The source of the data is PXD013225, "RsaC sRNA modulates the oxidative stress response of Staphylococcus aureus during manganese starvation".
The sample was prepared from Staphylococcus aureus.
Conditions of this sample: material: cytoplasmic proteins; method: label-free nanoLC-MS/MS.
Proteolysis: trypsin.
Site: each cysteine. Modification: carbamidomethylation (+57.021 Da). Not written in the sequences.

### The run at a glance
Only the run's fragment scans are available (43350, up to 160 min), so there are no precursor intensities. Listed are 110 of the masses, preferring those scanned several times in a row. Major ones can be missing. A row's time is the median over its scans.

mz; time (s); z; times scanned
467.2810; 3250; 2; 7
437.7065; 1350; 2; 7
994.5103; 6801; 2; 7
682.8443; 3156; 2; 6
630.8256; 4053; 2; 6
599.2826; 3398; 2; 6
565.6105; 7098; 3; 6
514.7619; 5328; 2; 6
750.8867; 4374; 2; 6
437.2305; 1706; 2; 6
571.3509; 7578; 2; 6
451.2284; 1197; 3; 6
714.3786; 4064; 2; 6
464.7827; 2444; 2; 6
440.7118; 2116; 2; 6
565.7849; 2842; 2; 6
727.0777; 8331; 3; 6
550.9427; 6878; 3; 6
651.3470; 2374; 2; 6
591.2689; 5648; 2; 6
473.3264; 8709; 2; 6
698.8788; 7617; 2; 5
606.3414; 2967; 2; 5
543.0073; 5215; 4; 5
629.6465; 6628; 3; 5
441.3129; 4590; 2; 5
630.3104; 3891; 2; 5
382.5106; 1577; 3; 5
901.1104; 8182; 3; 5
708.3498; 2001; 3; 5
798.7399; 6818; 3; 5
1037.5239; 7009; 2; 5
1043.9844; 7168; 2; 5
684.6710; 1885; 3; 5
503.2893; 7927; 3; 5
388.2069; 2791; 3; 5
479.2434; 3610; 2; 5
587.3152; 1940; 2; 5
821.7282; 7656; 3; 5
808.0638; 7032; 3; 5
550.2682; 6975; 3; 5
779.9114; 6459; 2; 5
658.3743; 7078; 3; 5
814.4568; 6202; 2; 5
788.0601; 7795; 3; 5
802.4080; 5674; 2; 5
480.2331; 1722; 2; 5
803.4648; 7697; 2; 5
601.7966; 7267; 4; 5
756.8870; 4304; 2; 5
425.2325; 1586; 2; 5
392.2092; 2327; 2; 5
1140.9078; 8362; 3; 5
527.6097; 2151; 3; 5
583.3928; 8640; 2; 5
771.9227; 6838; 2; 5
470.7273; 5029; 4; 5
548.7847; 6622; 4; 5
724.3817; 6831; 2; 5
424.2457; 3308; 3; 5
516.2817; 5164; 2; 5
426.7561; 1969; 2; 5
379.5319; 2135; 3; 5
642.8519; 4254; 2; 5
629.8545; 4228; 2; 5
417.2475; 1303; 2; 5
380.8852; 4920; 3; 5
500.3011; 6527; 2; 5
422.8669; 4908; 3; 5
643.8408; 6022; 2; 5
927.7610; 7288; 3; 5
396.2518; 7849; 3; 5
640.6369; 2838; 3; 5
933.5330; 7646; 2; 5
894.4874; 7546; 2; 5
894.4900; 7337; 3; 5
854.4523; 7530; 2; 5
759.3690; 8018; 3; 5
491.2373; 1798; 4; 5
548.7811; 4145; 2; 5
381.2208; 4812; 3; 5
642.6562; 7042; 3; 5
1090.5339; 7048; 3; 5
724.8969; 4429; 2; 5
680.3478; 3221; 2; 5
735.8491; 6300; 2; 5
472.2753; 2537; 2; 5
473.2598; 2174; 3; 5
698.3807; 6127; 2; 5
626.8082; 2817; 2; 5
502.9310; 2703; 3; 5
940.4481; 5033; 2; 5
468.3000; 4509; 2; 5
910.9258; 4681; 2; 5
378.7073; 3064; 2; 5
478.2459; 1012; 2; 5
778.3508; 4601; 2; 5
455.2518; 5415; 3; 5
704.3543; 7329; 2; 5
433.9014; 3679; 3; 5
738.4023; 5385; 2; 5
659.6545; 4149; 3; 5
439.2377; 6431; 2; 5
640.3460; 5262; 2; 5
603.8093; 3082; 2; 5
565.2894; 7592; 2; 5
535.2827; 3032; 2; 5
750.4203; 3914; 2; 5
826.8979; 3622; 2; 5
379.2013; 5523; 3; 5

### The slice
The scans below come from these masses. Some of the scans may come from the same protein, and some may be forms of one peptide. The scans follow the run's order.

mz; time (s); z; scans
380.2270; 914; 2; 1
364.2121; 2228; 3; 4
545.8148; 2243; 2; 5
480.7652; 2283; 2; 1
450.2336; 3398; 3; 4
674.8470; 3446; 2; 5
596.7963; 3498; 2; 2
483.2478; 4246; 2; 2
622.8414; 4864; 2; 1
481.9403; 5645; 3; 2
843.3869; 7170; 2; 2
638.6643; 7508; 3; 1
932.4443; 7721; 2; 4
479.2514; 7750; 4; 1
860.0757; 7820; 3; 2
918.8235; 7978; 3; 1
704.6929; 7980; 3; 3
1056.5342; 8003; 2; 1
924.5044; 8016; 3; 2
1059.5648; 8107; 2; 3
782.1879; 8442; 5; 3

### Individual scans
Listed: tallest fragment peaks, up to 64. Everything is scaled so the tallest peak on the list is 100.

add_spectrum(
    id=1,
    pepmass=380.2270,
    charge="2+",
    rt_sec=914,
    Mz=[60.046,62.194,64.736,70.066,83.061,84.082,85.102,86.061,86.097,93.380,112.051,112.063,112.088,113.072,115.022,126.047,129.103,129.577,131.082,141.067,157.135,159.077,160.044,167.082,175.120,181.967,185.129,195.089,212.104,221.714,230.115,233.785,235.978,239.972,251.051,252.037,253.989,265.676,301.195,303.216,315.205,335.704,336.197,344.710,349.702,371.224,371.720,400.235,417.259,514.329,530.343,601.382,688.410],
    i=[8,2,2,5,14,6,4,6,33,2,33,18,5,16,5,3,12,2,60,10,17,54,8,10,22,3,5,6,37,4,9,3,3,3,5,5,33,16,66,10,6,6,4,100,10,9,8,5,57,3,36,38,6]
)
Fragment matches: {"175.12": "y1 +R", "303.22": "y2 +K", "417.26": "y3 +N", "530.34": "y4 +I", "265.68": "y4++", "601.38": "y5 +A", "301.20": "y5++", "688.41": "y6 +S", "344.71": "y6++", "159.08": "b2 +AS", "230.12": "b3 +A", "400.24": "y3-NH3", "335.70": "y6-H2O++", "336.20": "y6-NH3++", "141.07": "b2-H2O", "212.10": "b3-H2O", "131.08": "a2", "371.22": "precursor-H2O++", "157.14": "int AI-CO", "185.13": "int AI", "60.05": "S immonium", "84.08": "K-NH3 immonium", "86.10": "L/I immonium", "112.09": "R-NH3 immonium"}
Sequence: ASAINKR [99%]

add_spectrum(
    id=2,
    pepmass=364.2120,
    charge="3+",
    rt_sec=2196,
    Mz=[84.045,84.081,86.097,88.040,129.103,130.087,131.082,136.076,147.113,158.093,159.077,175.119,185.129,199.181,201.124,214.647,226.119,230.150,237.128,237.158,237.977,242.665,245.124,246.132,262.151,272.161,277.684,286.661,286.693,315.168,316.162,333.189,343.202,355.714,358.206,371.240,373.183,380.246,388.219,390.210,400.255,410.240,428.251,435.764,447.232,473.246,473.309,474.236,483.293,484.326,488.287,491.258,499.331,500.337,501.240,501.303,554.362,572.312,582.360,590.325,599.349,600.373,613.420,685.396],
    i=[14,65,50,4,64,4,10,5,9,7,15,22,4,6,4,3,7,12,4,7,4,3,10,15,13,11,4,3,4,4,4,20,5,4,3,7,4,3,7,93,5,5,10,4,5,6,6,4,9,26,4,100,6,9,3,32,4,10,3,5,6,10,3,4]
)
Fragment matches: {"175.12": "y1 +R", "262.15": "y2 +S", "333.19": "y3 +A", "390.21": "y4 +G", "491.26": "y5 +T", "246.13": "y5++", "590.33": "y6 +V", "230.15": "b2 +TK", "388.22": "b4 +SA", "501.30": "b5 +L", "600.37": "b6 +V", "158.09": "y1-NH3", "245.12": "y2-NH3", "316.16": "y3-NH3", "373.18": "y4-NH3", "473.25": "y5-H2O", "474.24": "y5-NH3", "237.13": "y5-H2O++", "572.31": "y6-H2O", "286.66": "y6-H2O++", "685.40": "y7-H2O", "343.20": "y7-H2O++", "483.29": "b5-H2O", "582.36": "b6-H2O", "473.31": "a5", "358.21": "precursor-H2O+++", "131.08": "int SA-CO", "159.08": "int SA", "185.13": "int AL", "201.12": "int VT", "272.16": "int SAL", "400.26": "int KSAL", "84.08": "K-NH3 immonium", "86.10": "L/I immonium"}
Sequence: TKSALVTGASR [95%]

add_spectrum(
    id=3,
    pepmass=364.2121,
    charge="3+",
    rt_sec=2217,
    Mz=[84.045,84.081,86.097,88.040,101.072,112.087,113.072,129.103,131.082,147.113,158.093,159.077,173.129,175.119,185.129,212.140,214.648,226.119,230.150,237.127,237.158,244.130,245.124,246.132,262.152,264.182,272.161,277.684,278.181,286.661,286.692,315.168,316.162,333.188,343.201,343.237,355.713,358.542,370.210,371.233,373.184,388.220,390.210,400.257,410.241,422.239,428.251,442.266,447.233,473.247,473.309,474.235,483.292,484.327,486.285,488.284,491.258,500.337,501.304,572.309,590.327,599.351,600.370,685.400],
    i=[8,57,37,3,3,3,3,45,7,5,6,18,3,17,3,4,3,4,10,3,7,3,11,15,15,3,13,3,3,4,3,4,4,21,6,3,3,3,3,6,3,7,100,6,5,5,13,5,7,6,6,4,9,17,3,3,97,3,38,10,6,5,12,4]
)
Same precursor as scan 2 and at about the same time. The peaks in common include that scan's b6, y1, y2, y3, y4, y5, y5++ and y6.
Fragment matches: {"175.12": "y1 +R", "262.15": "y2 +S", "333.19": "y3 +A", "390.21": "y4 +G", "491.26": "y5 +T", "246.13": "y5++", "590.33": "y6 +V", "230.15": "b2 +TK", "388.22": "b4 +SA", "501.30": "b5 +L", "600.37": "b6 +V", "158.09": "y1-NH3", "245.12": "y2-NH3", "316.16": "y3-NH3", "373.18": "y4-NH3", "473.25": "y5-H2O", "474.24": "y5-NH3", "237.13": "y5-H2O++", "286.66": "y6-H2O++", "685.40": "y7-H2O", "343.20": "y7-H2O++", "422.24": "y9-H2O++", "486.29": "y10-H2O++", "212.14": "b2-H2O", "370.21": "b4-H2O", "483.29": "b5-H2O", "473.31": "a5", "131.08": "int SA-CO", "159.08": "int SA", "185.13": "int AL", "272.16": "int SAL", "400.26": "int KSAL", "84.08": "K-NH3 immonium", "86.10": "L/I immonium", "112.09": "R-NH3 immonium"}
Sequence: TKSALVTGASR [95%]

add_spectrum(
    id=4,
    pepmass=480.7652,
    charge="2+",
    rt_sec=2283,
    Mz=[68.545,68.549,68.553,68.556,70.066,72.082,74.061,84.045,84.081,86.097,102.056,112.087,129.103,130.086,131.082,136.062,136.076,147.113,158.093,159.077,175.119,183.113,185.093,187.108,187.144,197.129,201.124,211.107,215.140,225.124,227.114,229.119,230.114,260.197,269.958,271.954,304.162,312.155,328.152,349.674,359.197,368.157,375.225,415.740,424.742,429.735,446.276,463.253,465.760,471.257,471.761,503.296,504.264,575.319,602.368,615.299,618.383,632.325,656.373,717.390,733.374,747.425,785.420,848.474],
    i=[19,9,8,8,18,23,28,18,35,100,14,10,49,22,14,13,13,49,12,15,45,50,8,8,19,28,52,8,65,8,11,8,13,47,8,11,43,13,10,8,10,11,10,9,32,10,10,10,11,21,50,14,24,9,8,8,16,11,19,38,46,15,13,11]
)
Fragment matches: {"175.12": "y1 +R", "446.28": "y4 +LAS", "575.32": "y5 +E", "159.08": "b2 +SA", "230.11": "b3 +A", "158.09": "y1-NH3", "785.42": "y7-NH3", "131.08": "a2", "471.76": "precursor-H2O++", "84.05": "E-H2O immonium", "86.10": "L/I immonium", "102.06": "E immonium", "112.09": "R-NH3 immonium"}
Sequence: SAARELASR [70%]

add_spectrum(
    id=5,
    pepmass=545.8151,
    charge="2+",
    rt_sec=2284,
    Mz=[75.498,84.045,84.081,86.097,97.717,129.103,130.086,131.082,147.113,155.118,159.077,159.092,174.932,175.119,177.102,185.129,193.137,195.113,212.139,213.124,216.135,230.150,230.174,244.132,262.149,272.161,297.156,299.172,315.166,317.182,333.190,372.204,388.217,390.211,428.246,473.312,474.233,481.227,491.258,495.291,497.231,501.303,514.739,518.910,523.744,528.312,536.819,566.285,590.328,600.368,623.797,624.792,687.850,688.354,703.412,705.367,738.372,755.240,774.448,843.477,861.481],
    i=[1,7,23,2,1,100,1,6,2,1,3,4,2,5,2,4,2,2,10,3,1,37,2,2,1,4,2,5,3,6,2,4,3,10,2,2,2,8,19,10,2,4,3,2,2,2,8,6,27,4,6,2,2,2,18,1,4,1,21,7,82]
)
Same neutral mass as scan 3, in a different charge state. Recurring here: that scan's b5, b6, y1, y2, y3, y4, y5 and y6.
Fragment matches: {"175.12": "y1 +R", "262.15": "y2 +S", "333.19": "y3 +A", "390.21": "y4 +G", "491.26": "y5 +T", "590.33": "y6 +V", "703.41": "y7 +L", "774.45": "y8 +A", "861.48": "y9 +S", "495.29": "y10++ +K", "230.15": "b2 +TK", "317.18": "b3 +S", "388.22": "b4 +A", "501.30": "b5 +L", "600.37": "b6 +V", "372.20": "y4-H2O", "474.23": "y5-NH3", "843.48": "y9-H2O", "212.14": "b2-H2O", "213.12": "b2-NH3", "299.17": "b3-H2O", "473.31": "a5", "131.08": "int SA-CO", "159.08": "int SA", "185.13": "int AL", "216.14": "int KS", "272.16": "int SAL", "84.08": "K-NH3 immonium", "86.10": "L/I immonium"}
Sequence: TKSALVTGASR [99%]

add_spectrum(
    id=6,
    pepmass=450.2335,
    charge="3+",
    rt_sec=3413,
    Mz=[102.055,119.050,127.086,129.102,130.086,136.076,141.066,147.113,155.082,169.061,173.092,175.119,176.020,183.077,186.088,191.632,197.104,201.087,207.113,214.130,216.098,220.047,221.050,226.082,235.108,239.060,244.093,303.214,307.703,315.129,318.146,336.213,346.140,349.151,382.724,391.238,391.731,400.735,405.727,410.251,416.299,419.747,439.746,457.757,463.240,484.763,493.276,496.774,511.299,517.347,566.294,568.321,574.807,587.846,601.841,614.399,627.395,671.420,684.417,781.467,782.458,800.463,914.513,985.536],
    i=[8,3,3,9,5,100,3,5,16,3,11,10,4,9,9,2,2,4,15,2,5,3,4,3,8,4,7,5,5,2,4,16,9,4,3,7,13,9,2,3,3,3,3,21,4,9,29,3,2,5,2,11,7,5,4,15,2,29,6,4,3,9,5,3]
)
Fragment matches: {"175.12": "y1 +R", "303.21": "y2 +K", "416.30": "y3 +L", "517.35": "y4 +T", "614.40": "y5 +P", "307.70": "y5++", "671.42": "y6 +G", "336.21": "y6++", "800.46": "y7 +E", "400.74": "y7++", "914.51": "y8 +N", "457.76": "y8++", "985.54": "y9 +A", "493.28": "y9++", "574.81": "y10++ +Y", "201.09": "b2 +EA", "782.46": "y7-H2O", "391.73": "y7-H2O++", "484.76": "y9-NH3++", "566.29": "y10-NH3++", "183.08": "b2-H2O", "346.14": "b3-H2O", "102.06": "a1", "173.09": "a2", "127.09": "int GP-CO", "155.08": "int GP", "186.09": "int AN", "207.11": "int AY-CO", "216.10": "int NE-CO", "226.08": "int NE-H2O", "235.11": "int AY", "244.09": "int NE", "315.13": "int ANE", "349.15": "int YAN", "136.08": "Y immonium"}
Sequence: EAYANEGPTLKR [99%]
Probable co-eluting peptide: GRPVTGPGNRPLK, 3+, precursor 450.26. Ions: y1 147.11, b2 214.13, b4 410.25, b5 511.30, b6 568.32, y5 627.40, y6 684.42, y7 781.47

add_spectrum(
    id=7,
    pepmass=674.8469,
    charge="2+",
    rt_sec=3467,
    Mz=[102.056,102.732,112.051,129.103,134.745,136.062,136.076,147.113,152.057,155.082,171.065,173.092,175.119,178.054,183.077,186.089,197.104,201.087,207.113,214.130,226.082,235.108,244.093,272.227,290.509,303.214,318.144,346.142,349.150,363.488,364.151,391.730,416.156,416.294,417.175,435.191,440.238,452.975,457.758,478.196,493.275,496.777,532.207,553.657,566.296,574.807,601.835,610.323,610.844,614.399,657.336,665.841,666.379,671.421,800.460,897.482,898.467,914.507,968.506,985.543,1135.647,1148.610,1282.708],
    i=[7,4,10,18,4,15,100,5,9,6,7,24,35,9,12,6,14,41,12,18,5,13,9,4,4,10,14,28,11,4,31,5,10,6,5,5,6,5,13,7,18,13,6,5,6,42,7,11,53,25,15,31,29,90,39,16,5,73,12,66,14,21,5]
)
Same neutral mass as scan 6, in a different charge state. Shared peaks include scan 6's y5, y6, y7, y8, y8++, y9, y9++ and y10++.
Fragment matches: {"175.12": "y1 +R", "303.21": "y2 +K", "416.29": "y3 +L", "614.40": "y5 +PT", "671.42": "y6 +G", "800.46": "y7 +E", "914.51": "y8 +N", "457.76": "y8++", "985.54": "y9 +A", "493.28": "y9++", "1148.61": "y10 +Y", "574.81": "y10++", "610.32": "y11++ +A", "201.09": "b2 +EA", "364.15": "b3 +Y", "435.19": "b4 +A", "391.73": "y7-H2O++", "897.48": "y8-NH3", "566.30": "y10-NH3++", "183.08": "b2-H2O", "346.14": "b3-H2O", "417.18": "b4-H2O", "532.21": "b5-NH3", "102.06": "a1", "173.09": "a2", "665.84": "precursor-H2O++", "155.08": "int GP", "186.09": "int AN", "207.11": "int AY-CO", "226.08": "int NE-H2O", "235.11": "int AY", "244.09": "int NE", "349.15": "int YAN", "478.20": "int YANE", "136.08": "Y immonium"}
Sequence: EAYANEGPTLKR [99%]

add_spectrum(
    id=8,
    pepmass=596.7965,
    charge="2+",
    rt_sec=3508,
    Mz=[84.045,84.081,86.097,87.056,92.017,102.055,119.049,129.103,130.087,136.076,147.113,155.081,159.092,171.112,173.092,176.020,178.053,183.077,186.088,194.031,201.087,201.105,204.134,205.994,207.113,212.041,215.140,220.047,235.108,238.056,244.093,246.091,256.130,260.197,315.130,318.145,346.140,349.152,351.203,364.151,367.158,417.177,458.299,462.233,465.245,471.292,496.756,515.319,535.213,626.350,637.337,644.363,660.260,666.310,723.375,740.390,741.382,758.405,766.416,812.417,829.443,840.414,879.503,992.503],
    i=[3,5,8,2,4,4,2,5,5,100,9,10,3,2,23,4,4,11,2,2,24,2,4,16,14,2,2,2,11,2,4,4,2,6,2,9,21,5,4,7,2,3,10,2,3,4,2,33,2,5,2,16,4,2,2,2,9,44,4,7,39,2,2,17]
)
Relative to scan 6, the neutral mass is about 156.10 Da lighter. The peaks in common include that scan's b2. Shifted by that mass: that scan's y2 to 147.11 (y1 here), y3 to 260.20 (y2 here), y5 to 458.30 (y4 here), y6 to 515.32 (y5 here), y7 to 644.36 (y6 here).
Fragment matches: {"147.11": "y1 +K", "260.20": "y2 +L", "458.30": "y4 +PT", "515.32": "y5 +G", "644.36": "y6 +E", "758.41": "y7 +N", "829.44": "y8 +A", "992.50": "y9 +Y", "496.76": "y9++", "201.09": "b2 +EA", "364.15": "b3 +Y", "129.10": "y1-H2O", "130.09": "y1-NH3", "626.35": "y6-H2O", "740.39": "y7-H2O", "741.38": "y7-NH3", "812.42": "y8-NH3", "183.08": "b2-H2O", "346.14": "b3-H2O", "417.18": "b4-H2O", "660.26": "b6-H2O", "102.06": "a1", "173.09": "a2", "155.08": "int GP", "186.09": "int AN", "207.11": "int AY-CO", "215.14": "int TL", "235.11": "int AY", "244.09": "int NE", "256.13": "int GPT", "315.13": "int ANE", "349.15": "int YAN", "84.05": "E-H2O immonium", "84.08": "K-NH3 immonium", "86.10": "L/I immonium", "87.06": "N immonium", "136.08": "Y immonium"}
Sequence: EAYANEGPTLK [99%]

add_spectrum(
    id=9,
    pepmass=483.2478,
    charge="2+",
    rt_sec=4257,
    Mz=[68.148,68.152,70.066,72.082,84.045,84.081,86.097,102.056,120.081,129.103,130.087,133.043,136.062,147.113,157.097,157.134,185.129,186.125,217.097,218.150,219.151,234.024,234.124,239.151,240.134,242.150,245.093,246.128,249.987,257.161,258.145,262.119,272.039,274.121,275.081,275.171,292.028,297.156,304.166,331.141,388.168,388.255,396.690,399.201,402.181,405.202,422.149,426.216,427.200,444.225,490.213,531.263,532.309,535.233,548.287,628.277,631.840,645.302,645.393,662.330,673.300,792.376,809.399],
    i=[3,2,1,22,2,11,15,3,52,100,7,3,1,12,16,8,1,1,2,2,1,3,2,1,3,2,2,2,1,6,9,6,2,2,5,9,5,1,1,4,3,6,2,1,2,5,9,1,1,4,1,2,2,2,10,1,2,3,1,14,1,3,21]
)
Fragment matches: {"147.11": "y1 +K", "275.17": "y2 +Q", "388.26": "y3 +I", "548.29": "y4 +C", "662.33": "y5 +N", "809.40": "y6 +F", "405.20": "y6++", "157.10": "b2 +GV", "304.17": "b3 +F", "130.09": "y1-NH3", "257.16": "y2-H2O", "258.15": "y2-NH3", "531.26": "y4-NH3", "645.30": "y5-NH3", "792.38": "y6-NH3", "396.69": "y6-NH3++", "129.10": "a2", "234.12": "int FN-CO", "242.15": "int IQ", "246.13": "int CI-CO", "262.12": "int FN", "274.12": "int CI", "275.08": "int NC", "388.17": "int NCI", "402.18": "int CIQ", "422.15": "int FNC", "535.23": "int FNCI", "72.08": "V immonium", "84.05": "Q-NH3 immonium", "84.08": "K-NH3 immonium", "86.10": "L/I immonium", "120.08": "F immonium", "133.04": "C(cam) immonium"}
Sequence: GVFNCIQK [99%]

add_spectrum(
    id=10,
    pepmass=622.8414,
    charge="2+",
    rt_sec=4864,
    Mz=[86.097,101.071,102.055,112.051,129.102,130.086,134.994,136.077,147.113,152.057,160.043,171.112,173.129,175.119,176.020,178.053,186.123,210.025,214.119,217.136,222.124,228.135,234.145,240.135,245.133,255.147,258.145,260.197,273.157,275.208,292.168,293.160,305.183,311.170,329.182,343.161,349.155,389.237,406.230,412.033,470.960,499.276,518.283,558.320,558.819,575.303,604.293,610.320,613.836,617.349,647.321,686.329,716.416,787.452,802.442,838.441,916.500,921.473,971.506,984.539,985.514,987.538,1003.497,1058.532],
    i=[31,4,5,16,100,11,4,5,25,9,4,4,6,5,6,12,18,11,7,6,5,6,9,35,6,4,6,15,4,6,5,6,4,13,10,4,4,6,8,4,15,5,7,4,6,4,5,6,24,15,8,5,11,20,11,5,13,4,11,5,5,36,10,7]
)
Fragment matches: {"147.11": "y1 +K", "260.20": "y2 +I", "389.24": "y3 +E", "518.28": "y4 +E", "617.35": "y5 +V", "716.42": "y6 +V", "787.45": "y7 +A", "916.50": "y8 +E", "987.54": "y9 +A", "558.32": "y10++ +K", "258.15": "b2 +EK", "329.18": "b3 +A", "129.10": "y1-H2O", "130.09": "y1-NH3", "240.14": "b2-H2O", "311.17": "b3-H2O", "610.32": "b6-H2O", "102.06": "a1", "613.84": "precursor-H2O++", "171.11": "int AV", "86.10": "L/I immonium", "558.82": "y10++ iso1"}
Sequence: EKAEAVVEEIK [99%]

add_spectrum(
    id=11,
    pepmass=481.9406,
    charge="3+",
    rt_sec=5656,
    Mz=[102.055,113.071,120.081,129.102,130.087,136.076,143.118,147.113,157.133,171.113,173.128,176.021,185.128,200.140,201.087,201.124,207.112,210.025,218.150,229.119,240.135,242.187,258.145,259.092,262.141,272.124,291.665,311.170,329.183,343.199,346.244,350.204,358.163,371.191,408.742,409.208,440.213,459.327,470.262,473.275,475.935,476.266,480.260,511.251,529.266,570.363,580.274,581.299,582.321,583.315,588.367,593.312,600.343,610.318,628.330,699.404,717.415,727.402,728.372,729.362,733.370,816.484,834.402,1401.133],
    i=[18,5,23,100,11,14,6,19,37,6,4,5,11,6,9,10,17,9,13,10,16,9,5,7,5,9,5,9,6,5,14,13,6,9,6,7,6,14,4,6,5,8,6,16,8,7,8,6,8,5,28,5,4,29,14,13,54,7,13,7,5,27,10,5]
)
Against scan 10, the neutral mass is about 199.13 Da heavier. Recurring here: scan 10's b2, b3 and y1. Moved by the same mass: that scan's y2 to 459.33 (y4 here), y3 to 588.37 (y5 here), y4 to 717.42 (y6 here), y5 to 816.48 (y7 here).
Fragment matches: {"147.11": "y1 +K", "218.15": "y2 +A", "346.24": "y3 +K", "459.33": "y4 +I", "588.37": "y5 +E", "717.42": "y6 +E", "816.48": "y7 +V", "408.74": "y7++", "258.15": "b2 +EK", "329.18": "b3 +A", "529.27": "b5 +EA", "628.33": "b6 +V", "727.40": "b7 +V", "129.10": "y1-H2O", "130.09": "y1-NH3", "200.14": "y2-H2O", "201.12": "y2-NH3", "570.36": "y5-H2O", "699.40": "y6-H2O", "350.20": "y6-H2O++", "240.14": "b2-H2O", "311.17": "b3-H2O", "440.21": "b4-H2O", "511.25": "b5-H2O", "610.32": "b6-H2O", "102.06": "a1", "475.94": "precursor-H2O+++", "476.27": "precursor-NH3+++", "143.12": "int AV-CO", "171.11": "int AV", "201.09": "int AE", "229.12": "int VE", "242.19": "int IK", "259.09": "int EE", "272.12": "int AEA", "358.16": "int VEE", "371.19": "int AEAV"}
Sequence: EKAEAVVEEIKAK [99%]

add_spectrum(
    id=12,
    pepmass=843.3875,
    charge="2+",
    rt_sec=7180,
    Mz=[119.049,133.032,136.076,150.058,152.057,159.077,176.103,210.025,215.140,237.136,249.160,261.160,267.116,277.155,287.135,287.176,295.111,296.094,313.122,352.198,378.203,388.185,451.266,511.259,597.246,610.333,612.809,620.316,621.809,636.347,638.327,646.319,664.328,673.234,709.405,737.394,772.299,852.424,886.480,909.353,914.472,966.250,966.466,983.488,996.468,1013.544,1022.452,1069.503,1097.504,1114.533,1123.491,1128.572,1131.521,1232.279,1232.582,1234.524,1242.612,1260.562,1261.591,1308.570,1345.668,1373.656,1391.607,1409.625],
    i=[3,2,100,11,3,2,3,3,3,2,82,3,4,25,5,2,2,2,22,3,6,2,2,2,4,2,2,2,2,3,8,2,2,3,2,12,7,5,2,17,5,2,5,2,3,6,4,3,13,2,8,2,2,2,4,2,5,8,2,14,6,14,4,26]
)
Fragment matches: {"150.06": "y1 +M", "313.12": "y2 +Y", "673.23": "y6", "772.30": "y7 +V", "909.35": "y8 +H", "1022.45": "y9 +I", "1123.49": "y10 +T", "1308.57": "y12 +GQ", "1409.63": "y13 +T", "277.16": "b2 +YI", "378.20": "b3 +T", "664.33": "b6 +GQT", "914.47": "b8 +IH", "1013.54": "b9 +V", "1128.57": "b10 +N(+0.98)", "1242.61": "b12 +GG", "621.81": "b12++", "1373.66": "b13 +M", "295.11": "y2-H2O", "1234.52": "y11-NH3", "1391.61": "y13-H2O", "646.32": "b6-H2O", "612.81": "b12-H2O++", "249.16": "a2", "886.48": "a8", "159.08": "int TG", "215.14": "int IT", "237.14": "int HV", "287.14": "int TGQ", "352.20": "int TIH", "388.19": "int TGQT", "451.27": "int TIHV", "136.08": "Y immonium"}
Sequence: YITGQTIHVN(+0.98)GGMYM [99%]

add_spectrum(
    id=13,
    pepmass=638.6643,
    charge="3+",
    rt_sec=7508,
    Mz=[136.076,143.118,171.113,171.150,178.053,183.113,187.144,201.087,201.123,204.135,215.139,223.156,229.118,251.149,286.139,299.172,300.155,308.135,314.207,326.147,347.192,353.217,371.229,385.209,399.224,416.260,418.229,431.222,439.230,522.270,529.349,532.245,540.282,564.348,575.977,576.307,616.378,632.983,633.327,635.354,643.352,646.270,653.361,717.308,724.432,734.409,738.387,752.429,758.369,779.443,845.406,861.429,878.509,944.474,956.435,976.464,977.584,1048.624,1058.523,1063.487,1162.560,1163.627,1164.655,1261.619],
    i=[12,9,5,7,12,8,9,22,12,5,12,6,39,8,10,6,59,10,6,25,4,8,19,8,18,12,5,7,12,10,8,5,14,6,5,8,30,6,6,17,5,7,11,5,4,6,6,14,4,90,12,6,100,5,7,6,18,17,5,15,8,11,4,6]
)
Fragment matches: {"347.19": "y3 +KEA", "418.23": "y4 +A", "861.43": "y8", "431.22": "y8++", "976.46": "y9 +D", "1063.49": "y10 +S", "532.25": "y10++", "1162.56": "y11 +V", "1261.62": "y12 +V", "738.39": "y14++ +TI", "326.15": "b3 +TSH", "439.23": "b4 +I", "540.28": "b5 +T", "653.36": "b6 +I", "752.43": "b7 +V", "201.09": "y2-H2O", "308.14": "b3-H2O", "522.27": "b5-H2O", "635.35": "b6-H2O", "734.41": "b7-H2O", "724.43": "a7", "632.98": "precursor-NH3+++", "314.21": "int TIV"}
Sequence: TSHITIVVSDGKEEAKEA [99%]
Probable co-eluting peptide: LDAVVYSLGLAR, 2+, precursor 638.87. Ions: b2 229.12, b3 300.16, b4 399.22, y4 416.26, y5 529.35, y6 616.38, y7 779.44, y8 878.51

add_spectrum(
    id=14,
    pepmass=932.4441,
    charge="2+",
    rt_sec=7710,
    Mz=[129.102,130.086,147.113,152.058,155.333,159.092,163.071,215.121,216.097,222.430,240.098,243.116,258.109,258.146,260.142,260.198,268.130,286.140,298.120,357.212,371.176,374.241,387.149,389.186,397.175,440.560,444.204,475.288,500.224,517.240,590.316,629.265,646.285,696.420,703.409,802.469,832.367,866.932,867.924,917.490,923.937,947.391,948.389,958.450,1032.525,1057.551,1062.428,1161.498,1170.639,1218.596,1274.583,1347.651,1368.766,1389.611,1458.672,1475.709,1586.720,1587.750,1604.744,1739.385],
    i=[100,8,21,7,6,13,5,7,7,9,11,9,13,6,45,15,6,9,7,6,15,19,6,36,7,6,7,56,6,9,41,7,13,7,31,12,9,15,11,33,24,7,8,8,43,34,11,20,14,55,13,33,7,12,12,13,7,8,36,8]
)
Fragment matches: {"147.11": "y1 +K", "260.20": "y2 +L", "374.24": "y3 +N", "475.29": "y4 +T", "590.32": "y5 +D", "703.41": "y6 +I", "802.47": "y7 +V", "917.49": "y8 +D", "1032.53": "y9 +D", "1218.60": "y10 +W", "1347.65": "y11 +E", "1475.71": "y12 +Q", "1604.74": "y13 +E", "866.93": "y14++ +K", "260.14": "b2 +MK", "389.19": "b3 +E", "517.24": "b4 +Q", "646.29": "b5 +E", "832.37": "b6 +W", "947.39": "b7 +D", "1062.43": "b8 +D", "1161.50": "b9 +V", "1274.58": "b10 +I", "1389.61": "b11 +D", "129.10": "y1-H2O", "130.09": "y1-NH3", "357.21": "y3-NH3", "1458.67": "y12-NH3", "1586.72": "y13-H2O", "243.12": "b2-NH3", "371.18": "b3-H2O", "500.22": "b4-NH3", "629.27": "b5-NH3", "923.94": "precursor-NH3++", "216.10": "int TN", "240.10": "int EQ-H2O", "258.11": "int EQ", "258.15": "int KE", "387.15": "int EQE", "159.09": "W immonium", "948.39": "b7 iso1"}
Sequence: MKEQEWDDVIDTNLK [99%]

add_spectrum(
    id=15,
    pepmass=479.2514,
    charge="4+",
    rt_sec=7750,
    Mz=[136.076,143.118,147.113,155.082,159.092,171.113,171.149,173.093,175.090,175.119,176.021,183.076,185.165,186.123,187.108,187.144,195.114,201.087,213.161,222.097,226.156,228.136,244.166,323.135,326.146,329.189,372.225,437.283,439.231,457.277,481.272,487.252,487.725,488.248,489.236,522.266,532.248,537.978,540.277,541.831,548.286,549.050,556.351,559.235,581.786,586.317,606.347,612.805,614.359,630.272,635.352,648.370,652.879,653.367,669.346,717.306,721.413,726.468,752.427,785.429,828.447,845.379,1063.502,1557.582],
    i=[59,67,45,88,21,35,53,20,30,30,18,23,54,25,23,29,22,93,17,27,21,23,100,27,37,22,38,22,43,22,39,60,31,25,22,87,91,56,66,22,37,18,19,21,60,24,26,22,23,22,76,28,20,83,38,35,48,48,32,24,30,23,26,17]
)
Same neutral mass as scan 13, in a different charge state, but 4 min later. The peaks in common include that scan's b3, b4, b5, b6, b7, y10 and y10++.
Fragment matches: {"1063.50": "y10", "532.25": "y10++", "581.79": "y11++ +V", "326.15": "b3 +TSH", "439.23": "b4 +I", "540.28": "b5 +T", "653.37": "b6 +I", "752.43": "b7 +V", "201.09": "y2-H2O", "522.27": "b5-H2O", "635.35": "b6-H2O"}
Sequence: TSHITIVVSDGKEEAKEA [90%]
Probable co-eluting peptide: EATGLGLKDAKELVDGAPK, 4+, precursor 478.77. Ions: y1 147.11, y2 244.17, y4 372.23, y5 487.25, y6 586.32, y8 828.45

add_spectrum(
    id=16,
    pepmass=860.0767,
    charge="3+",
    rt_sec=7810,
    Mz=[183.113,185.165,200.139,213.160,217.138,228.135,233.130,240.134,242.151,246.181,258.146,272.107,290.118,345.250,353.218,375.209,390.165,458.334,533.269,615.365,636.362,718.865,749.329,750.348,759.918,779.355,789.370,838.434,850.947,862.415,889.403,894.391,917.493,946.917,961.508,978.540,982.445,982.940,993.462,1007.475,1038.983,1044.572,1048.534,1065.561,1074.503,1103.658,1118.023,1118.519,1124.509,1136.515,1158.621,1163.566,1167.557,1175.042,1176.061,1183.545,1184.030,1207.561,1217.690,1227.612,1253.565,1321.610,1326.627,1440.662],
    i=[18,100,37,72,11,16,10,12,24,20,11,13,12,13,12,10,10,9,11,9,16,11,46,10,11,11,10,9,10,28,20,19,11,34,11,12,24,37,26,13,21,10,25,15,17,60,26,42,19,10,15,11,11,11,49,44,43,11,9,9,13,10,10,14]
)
Fragment matches: {"246.18": "y2 +VK", "345.25": "y3 +V", "458.33": "y4 +L", "917.49": "y8", "1048.53": "y9 +M", "1163.57": "y10 +D", "1326.63": "y11 +Y", "1440.66": "y12 +N", "789.37": "y13++ +H", "889.40": "y15++ +AE", "946.92": "y16++ +N(+0.98)", "982.45": "y17++ +A", "1038.98": "y18++ +L", "1074.50": "y19++ +A", "1118.02": "y20++ +S", "1183.55": "y21++ +M", "213.16": "b2 +VL", "615.37": "b6", "1175.04": "y21-NH3++", "1207.56": "b22-H2O++", "185.17": "a2", "272.11": "int MSA-H2O", "290.12": "int MSA", "982.94": "y17++ iso1", "1118.52": "y20++ iso1"}
Sequence: VLMSALAN(+0.98)AEHNYDMNTDELVVK [98%]

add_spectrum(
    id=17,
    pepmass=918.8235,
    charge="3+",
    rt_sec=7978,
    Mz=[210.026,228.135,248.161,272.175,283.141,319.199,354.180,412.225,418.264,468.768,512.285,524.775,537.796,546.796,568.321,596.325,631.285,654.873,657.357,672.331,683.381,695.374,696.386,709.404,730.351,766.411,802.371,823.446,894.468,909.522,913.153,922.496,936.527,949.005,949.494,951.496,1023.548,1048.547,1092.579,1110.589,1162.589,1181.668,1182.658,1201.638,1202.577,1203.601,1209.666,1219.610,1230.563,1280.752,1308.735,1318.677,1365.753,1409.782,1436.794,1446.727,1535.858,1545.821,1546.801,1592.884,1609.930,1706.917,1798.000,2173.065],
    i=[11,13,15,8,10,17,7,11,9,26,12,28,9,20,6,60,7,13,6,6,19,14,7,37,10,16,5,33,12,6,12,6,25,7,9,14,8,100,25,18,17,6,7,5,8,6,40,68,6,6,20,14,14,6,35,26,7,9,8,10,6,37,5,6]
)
Fragment matches: {"248.16": "y2 +TK", "319.20": "y3 +A", "418.26": "y4 +V", "695.37": "y6 +NY", "766.41": "y7 +A", "894.47": "y8 +Q", "951.50": "y9 +G", "1048.55": "y10 +P", "524.78": "y10++", "1162.59": "y11 +N", "1219.61": "y12 +G", "1318.68": "y13 +V", "1446.73": "y15 +GA", "1545.82": "y16 +V", "596.33": "b6", "709.40": "b7 +I", "823.45": "b8 +N", "412.23": "b8++", "936.53": "b9 +L", "468.77": "b9++", "1023.55": "b10 +S", "512.29": "b10++", "1110.59": "b11 +S", "1209.67": "b12 +V", "1308.74": "b13 +V", "654.87": "b13++", "1365.75": "b14 +G", "683.38": "b14++", "1436.79": "b15 +A", "1535.86": "b16 +V", "1592.88": "b17 +G", "1706.92": "b18 +N", "1202.58": "y12-NH3", "1092.58": "b11-H2O", "546.80": "b11-H2O++", "922.50": "b20-NH3++", "568.32": "a6", "1181.67": "a12", "913.15": "precursor-NH3+++", "228.14": "int IN", "283.14": "int PGQ", "354.18": "int PGQA", "631.29": "int PGQANY"}
Sequence: (-17.03)-QRSGAIINLSSVVGAVGNPGQANYVATK [99%]

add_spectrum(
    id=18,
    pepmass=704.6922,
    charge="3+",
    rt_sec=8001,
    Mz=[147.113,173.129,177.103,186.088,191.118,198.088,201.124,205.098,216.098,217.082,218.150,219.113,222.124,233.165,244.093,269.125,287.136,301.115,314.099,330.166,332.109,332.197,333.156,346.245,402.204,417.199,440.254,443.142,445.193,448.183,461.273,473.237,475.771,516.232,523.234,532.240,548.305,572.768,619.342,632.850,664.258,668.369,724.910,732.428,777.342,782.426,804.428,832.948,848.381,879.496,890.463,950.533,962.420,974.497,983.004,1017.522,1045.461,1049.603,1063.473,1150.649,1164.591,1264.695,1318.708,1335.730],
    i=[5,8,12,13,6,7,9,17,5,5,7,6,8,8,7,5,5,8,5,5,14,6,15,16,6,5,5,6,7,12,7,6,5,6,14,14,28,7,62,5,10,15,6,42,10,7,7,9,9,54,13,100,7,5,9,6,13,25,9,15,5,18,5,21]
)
Fragment matches: {"147.11": "y1 +K", "218.15": "y2 +A", "346.25": "y3 +K", "461.27": "y4 +D", "548.31": "y5 +S", "619.34": "y6 +A", "732.43": "y7 +L", "879.50": "y8 +F", "440.25": "y8++", "950.53": "y9 +A", "475.77": "y9++", "1049.60": "y10 +V", "1150.65": "y11 +T", "1264.70": "y12 +N", "632.85": "y12++", "1335.73": "y13 +A", "668.37": "y13++", "724.91": "y14++ +I", "782.43": "y15++ +D", "832.95": "y16++ +T", "890.46": "y17++ +D", "983.00": "y19++ +GQ", "205.10": "b2 +FG", "333.16": "b3 +Q", "448.18": "b4 +D", "664.26": "b6 +TD", "777.34": "b7 +I", "848.38": "b8 +A", "962.42": "b9 +N", "1063.47": "b10 +T", "201.12": "y2-NH3", "1318.71": "y13-NH3", "974.50": "y19-NH3++", "1045.46": "b10-H2O", "177.10": "a2", "186.09": "int GQ", "191.12": "int AF-CO", "198.09": "int NT-H2O", "216.10": "int NT", "217.08": "int DT", "219.11": "int AF", "244.09": "int QD", "269.13": "int ANT-H2O", "287.14": "int ANT", "301.12": "int GQD", "314.10": "int DTD-H2O", "330.17": "int TDI", "332.11": "int DTD", "332.20": "int AFL", "445.19": "int DTDI"}
Sequence: FGQDTDIANTVAFLASDKAK [99%]

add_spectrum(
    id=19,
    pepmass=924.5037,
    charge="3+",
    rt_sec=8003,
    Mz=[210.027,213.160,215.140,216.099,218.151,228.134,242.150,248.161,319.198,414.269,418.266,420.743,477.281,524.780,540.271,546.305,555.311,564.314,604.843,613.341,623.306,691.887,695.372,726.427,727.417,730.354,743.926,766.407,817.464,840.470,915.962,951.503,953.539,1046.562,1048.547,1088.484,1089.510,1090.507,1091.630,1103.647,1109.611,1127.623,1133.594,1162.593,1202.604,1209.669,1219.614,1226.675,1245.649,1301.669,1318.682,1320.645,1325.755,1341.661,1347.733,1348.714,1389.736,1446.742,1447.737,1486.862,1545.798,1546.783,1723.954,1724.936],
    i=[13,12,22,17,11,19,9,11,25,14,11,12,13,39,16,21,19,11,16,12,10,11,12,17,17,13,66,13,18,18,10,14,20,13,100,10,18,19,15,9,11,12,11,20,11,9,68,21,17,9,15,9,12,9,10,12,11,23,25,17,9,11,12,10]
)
Against scan 17, this peptide measures about 17.04 Da heavier. The peaks in common include that scan's y9, y10, y10++, y11, y12, y13, y15 and y16. Shifted by that mass, divided by the ion's charge: scan 17's b7 to 726.43, b8 to 840.47, b8++ to 420.74, b9++ to 477.28, b11 to 1127.62.
Fragment matches: {"248.16": "y2 +TK", "319.20": "y3 +A", "418.27": "y4 +V", "695.37": "y6 +NY", "766.41": "y7 +A", "951.50": "y9 +GQ", "1048.55": "y10 +P", "524.78": "y10++", "1162.59": "y11 +N", "1219.61": "y12 +G", "1318.68": "y13 +V", "1389.74": "y14 +A", "1446.74": "y15 +G", "1545.80": "y16 +V", "613.34": "b6", "726.43": "b7 +I", "840.47": "b8 +N", "420.74": "b8++", "953.54": "b9 +L", "477.28": "b9++", "1127.62": "b11 +SS", "564.31": "b11++", "1226.68": "b12 +V", "1325.76": "b13 +V", "691.89": "b14++ +G", "727.42": "b15++ +A", "1723.95": "b18 +VGN", "1301.67": "y13-NH3", "1109.61": "b11-H2O", "555.31": "b11-H2O++", "1209.67": "b12-NH3", "604.84": "b12-H2O++", "216.10": "int SGA", "228.13": "int IN", "242.15": "int GAI", "1447.74": "y15 iso1"}
Sequence: QRSGAIINLSSVVGAVGNPGQANYVATK [90%]

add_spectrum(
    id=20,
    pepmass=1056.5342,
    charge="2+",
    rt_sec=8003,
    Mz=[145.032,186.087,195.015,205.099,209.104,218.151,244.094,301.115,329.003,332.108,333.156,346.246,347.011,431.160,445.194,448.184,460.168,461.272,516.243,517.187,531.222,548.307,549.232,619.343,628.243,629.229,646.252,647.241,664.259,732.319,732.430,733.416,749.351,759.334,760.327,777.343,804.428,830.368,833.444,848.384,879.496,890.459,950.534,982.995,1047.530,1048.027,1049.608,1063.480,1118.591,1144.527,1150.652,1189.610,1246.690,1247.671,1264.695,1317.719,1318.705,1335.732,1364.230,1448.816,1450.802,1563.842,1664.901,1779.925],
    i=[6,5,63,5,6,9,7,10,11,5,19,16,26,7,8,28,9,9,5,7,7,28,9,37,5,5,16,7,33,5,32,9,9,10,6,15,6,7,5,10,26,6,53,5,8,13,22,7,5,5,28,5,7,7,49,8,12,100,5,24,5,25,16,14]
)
Same neutral mass as scan 18, in a different charge state and at about the same time. Recurring here: scan 18's y8, y9, y10, y11, y12, y13, y17++ and y19++.
Fragment matches: {"218.15": "y2 +AK", "346.25": "y3 +K", "461.27": "y4 +D", "548.31": "y5 +S", "619.34": "y6 +A", "732.43": "y7 +L", "879.50": "y8 +F", "950.53": "y9 +A", "1049.61": "y10 +V", "1150.65": "y11 +T", "1264.70": "y12 +N", "1335.73": "y13 +A", "1448.82": "y14 +I", "1563.84": "y15 +D", "1664.90": "y16 +T", "1779.93": "y17 +D", "890.46": "y17++", "983.00": "y19++ +GQ", "205.10": "b2 +FG", "333.16": "b3 +Q", "448.18": "b4 +D", "549.23": "b5 +T", "664.26": "b6 +D", "777.34": "b7 +I", "848.38": "b8 +A", "1063.48": "b10 +NT", "1246.69": "y12-H2O", "1247.67": "y12-NH3", "1317.72": "y13-H2O", "1318.71": "y13-NH3", "431.16": "b4-NH3", "531.22": "b5-H2O", "646.25": "b6-H2O", "759.33": "b7-H2O", "830.37": "b8-H2O", "1144.53": "b11-H2O", "749.35": "a7", "1047.53": "precursor-H2O++", "1048.03": "precursor-NH3++", "186.09": "int GQ", "244.09": "int QD", "301.12": "int GQD", "332.11": "int DTD", "445.19": "int DTDI", "460.17": "int QDTD"}
Sequence: FGQDTDIANTVAFLASDKAK [99%]

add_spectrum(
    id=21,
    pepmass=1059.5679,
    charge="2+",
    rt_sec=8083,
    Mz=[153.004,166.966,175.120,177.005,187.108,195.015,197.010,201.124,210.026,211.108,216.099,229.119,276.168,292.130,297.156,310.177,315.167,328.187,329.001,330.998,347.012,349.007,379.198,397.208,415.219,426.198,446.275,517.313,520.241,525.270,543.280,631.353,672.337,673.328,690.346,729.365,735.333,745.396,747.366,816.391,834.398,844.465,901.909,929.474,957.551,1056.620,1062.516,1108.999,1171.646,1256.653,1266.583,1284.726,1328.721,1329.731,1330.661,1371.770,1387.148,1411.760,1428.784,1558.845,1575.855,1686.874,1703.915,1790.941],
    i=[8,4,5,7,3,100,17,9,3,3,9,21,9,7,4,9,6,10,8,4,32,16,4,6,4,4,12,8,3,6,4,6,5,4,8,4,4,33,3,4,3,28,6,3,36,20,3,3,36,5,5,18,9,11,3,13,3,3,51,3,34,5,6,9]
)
Fragment matches: {"175.12": "y1 +R", "276.17": "y2 +T", "446.28": "y4 +GI", "517.31": "y5 +A", "631.35": "y6 +N", "745.40": "y7 +N", "844.47": "y8 +V", "957.55": "y9 +L", "1056.62": "y10 +V", "1171.65": "y11 +D", "1284.73": "y12 +L", "1371.77": "y13 +S", "1428.78": "y14 +G", "1575.86": "y15 +F", "1703.92": "y16 +Q", "1790.94": "y17 +S", "229.12": "b2 +EV", "328.19": "b3 +V", "415.22": "b4 +S", "543.28": "b5 +Q", "690.35": "b6 +F", "747.37": "b7 +G", "834.40": "b8 +S", "1062.52": "b10 +LD", "1411.76": "y14-NH3", "1558.85": "y15-NH3", "1686.87": "y16-NH3", "211.11": "b2-H2O", "310.18": "b3-H2O", "397.21": "b4-H2O", "525.27": "b5-H2O", "672.34": "b6-H2O", "673.33": "b6-NH3", "729.37": "b7-H2O", "816.39": "b8-H2O", "929.47": "b9-H2O", "1256.65": "b12-H2O", "201.12": "a2", "187.11": "int VS", "216.10": "int SQ", "292.13": "int FGS", "297.16": "int VSQ-H2O", "315.17": "int VSQ"}
Sequence: EVVSQFGSLDVLVNNAGITR [99%]

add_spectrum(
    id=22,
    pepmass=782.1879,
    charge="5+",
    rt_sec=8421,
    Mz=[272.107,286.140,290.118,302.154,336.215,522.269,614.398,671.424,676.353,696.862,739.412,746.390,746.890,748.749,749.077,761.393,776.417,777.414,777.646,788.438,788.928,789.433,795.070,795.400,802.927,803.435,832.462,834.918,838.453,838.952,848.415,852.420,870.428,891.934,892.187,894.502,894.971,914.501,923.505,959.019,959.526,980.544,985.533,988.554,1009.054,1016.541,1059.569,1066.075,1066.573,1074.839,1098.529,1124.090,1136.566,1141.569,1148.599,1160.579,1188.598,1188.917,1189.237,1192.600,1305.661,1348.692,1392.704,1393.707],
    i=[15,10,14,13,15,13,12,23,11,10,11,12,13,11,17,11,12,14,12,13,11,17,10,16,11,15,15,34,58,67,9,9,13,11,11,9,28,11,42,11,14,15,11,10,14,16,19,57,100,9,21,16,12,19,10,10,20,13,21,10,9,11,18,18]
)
Compared with scan 7, this peptide measures about 2558.22 Da heavier. The peaks in common include that scan's y5, y6, y8, y9 and y10.
Fragment matches: {"614.40": "y5", "671.42": "y6 +G", "336.22": "y6++", "914.50": "y8 +NE", "985.53": "y9 +A", "1148.60": "y10 +Y", "1348.69": "y12 +EA", "788.44": "y14++ +VK", "894.50": "y16++ +LV", "959.02": "y17++ +E", "1016.54": "y18++ +D", "1124.09": "y20++ +NT", "1098.53": "b30+++", "959.53": "y17++ iso1"}
Sequence: VLMSALANAEHNYDMNTDELVVKEAYANEGPTLKR [90%]

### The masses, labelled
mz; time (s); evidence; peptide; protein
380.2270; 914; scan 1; ASAINKR; rplV
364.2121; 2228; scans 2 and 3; TKSALVTGASR; fabG
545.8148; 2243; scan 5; TKSALVTGASR; fabG
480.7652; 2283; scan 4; SAARELASR (uncertain); fabG, if the peptide is right
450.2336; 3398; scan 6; EAYANEGPTLKR; rplV
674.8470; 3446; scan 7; EAYANEGPTLKR; rplV
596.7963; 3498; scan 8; EAYANEGPTLK; rplV
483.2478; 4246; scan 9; GVFNCIQK; fabG
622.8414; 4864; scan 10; EKAEAVVEEIK; fabG
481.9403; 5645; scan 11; EKAEAVVEEIKAK; fabG
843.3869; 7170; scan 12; YITGQTIHVN(+0.98)GGMYM; fabG
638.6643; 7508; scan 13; TSHITIVVSDGKEEAKEA; rplV
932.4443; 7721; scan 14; MKEQEWDDVIDTNLK; fabG
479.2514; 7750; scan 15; TSHITIVVSDGKEEAKEA; rplV
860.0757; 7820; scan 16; VLMSALAN(+0.98)AEHNYDMNTDELVVK; rplV
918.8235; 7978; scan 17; (-17.03)-QRSGAIINLSSVVGAVGNPGQANYVATK; fabG
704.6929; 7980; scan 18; FGQDTDIANTVAFLASDKAK; fabG
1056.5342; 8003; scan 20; FGQDTDIANTVAFLASDKAK; fabG
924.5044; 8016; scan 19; QRSGAIINLSSVVGAVGNPGQANYVATK; fabG
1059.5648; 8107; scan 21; EVVSQFGSLDVLVNNAGITR; fabG
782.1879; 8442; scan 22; VLMSALANAEHNYDMNTDELVVKEAYANEGPTLKR; rplV

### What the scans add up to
- Scans 1, 6, 7, 8, 13, 15, 16 and 22: 6 peptides of Large ribosomal subunit protein uL22 (rplV, Q99S26). These scans cover residues 50-84 and 93-117 of its 117 residues.
- Scans 2, 3, 5, 9, 10, 11, 12, 14, 17, 18, 19, 20 and 21: 9 peptides of 3-oxoacyl-[acyl-carrier-protein] reductase FabG (fabG, P0A0H9). These scans cover residues 4-14, 40-52, 75-94, 101-123, 131-158 and 212-246 of its 246 residues. Scan 4 may belong here too.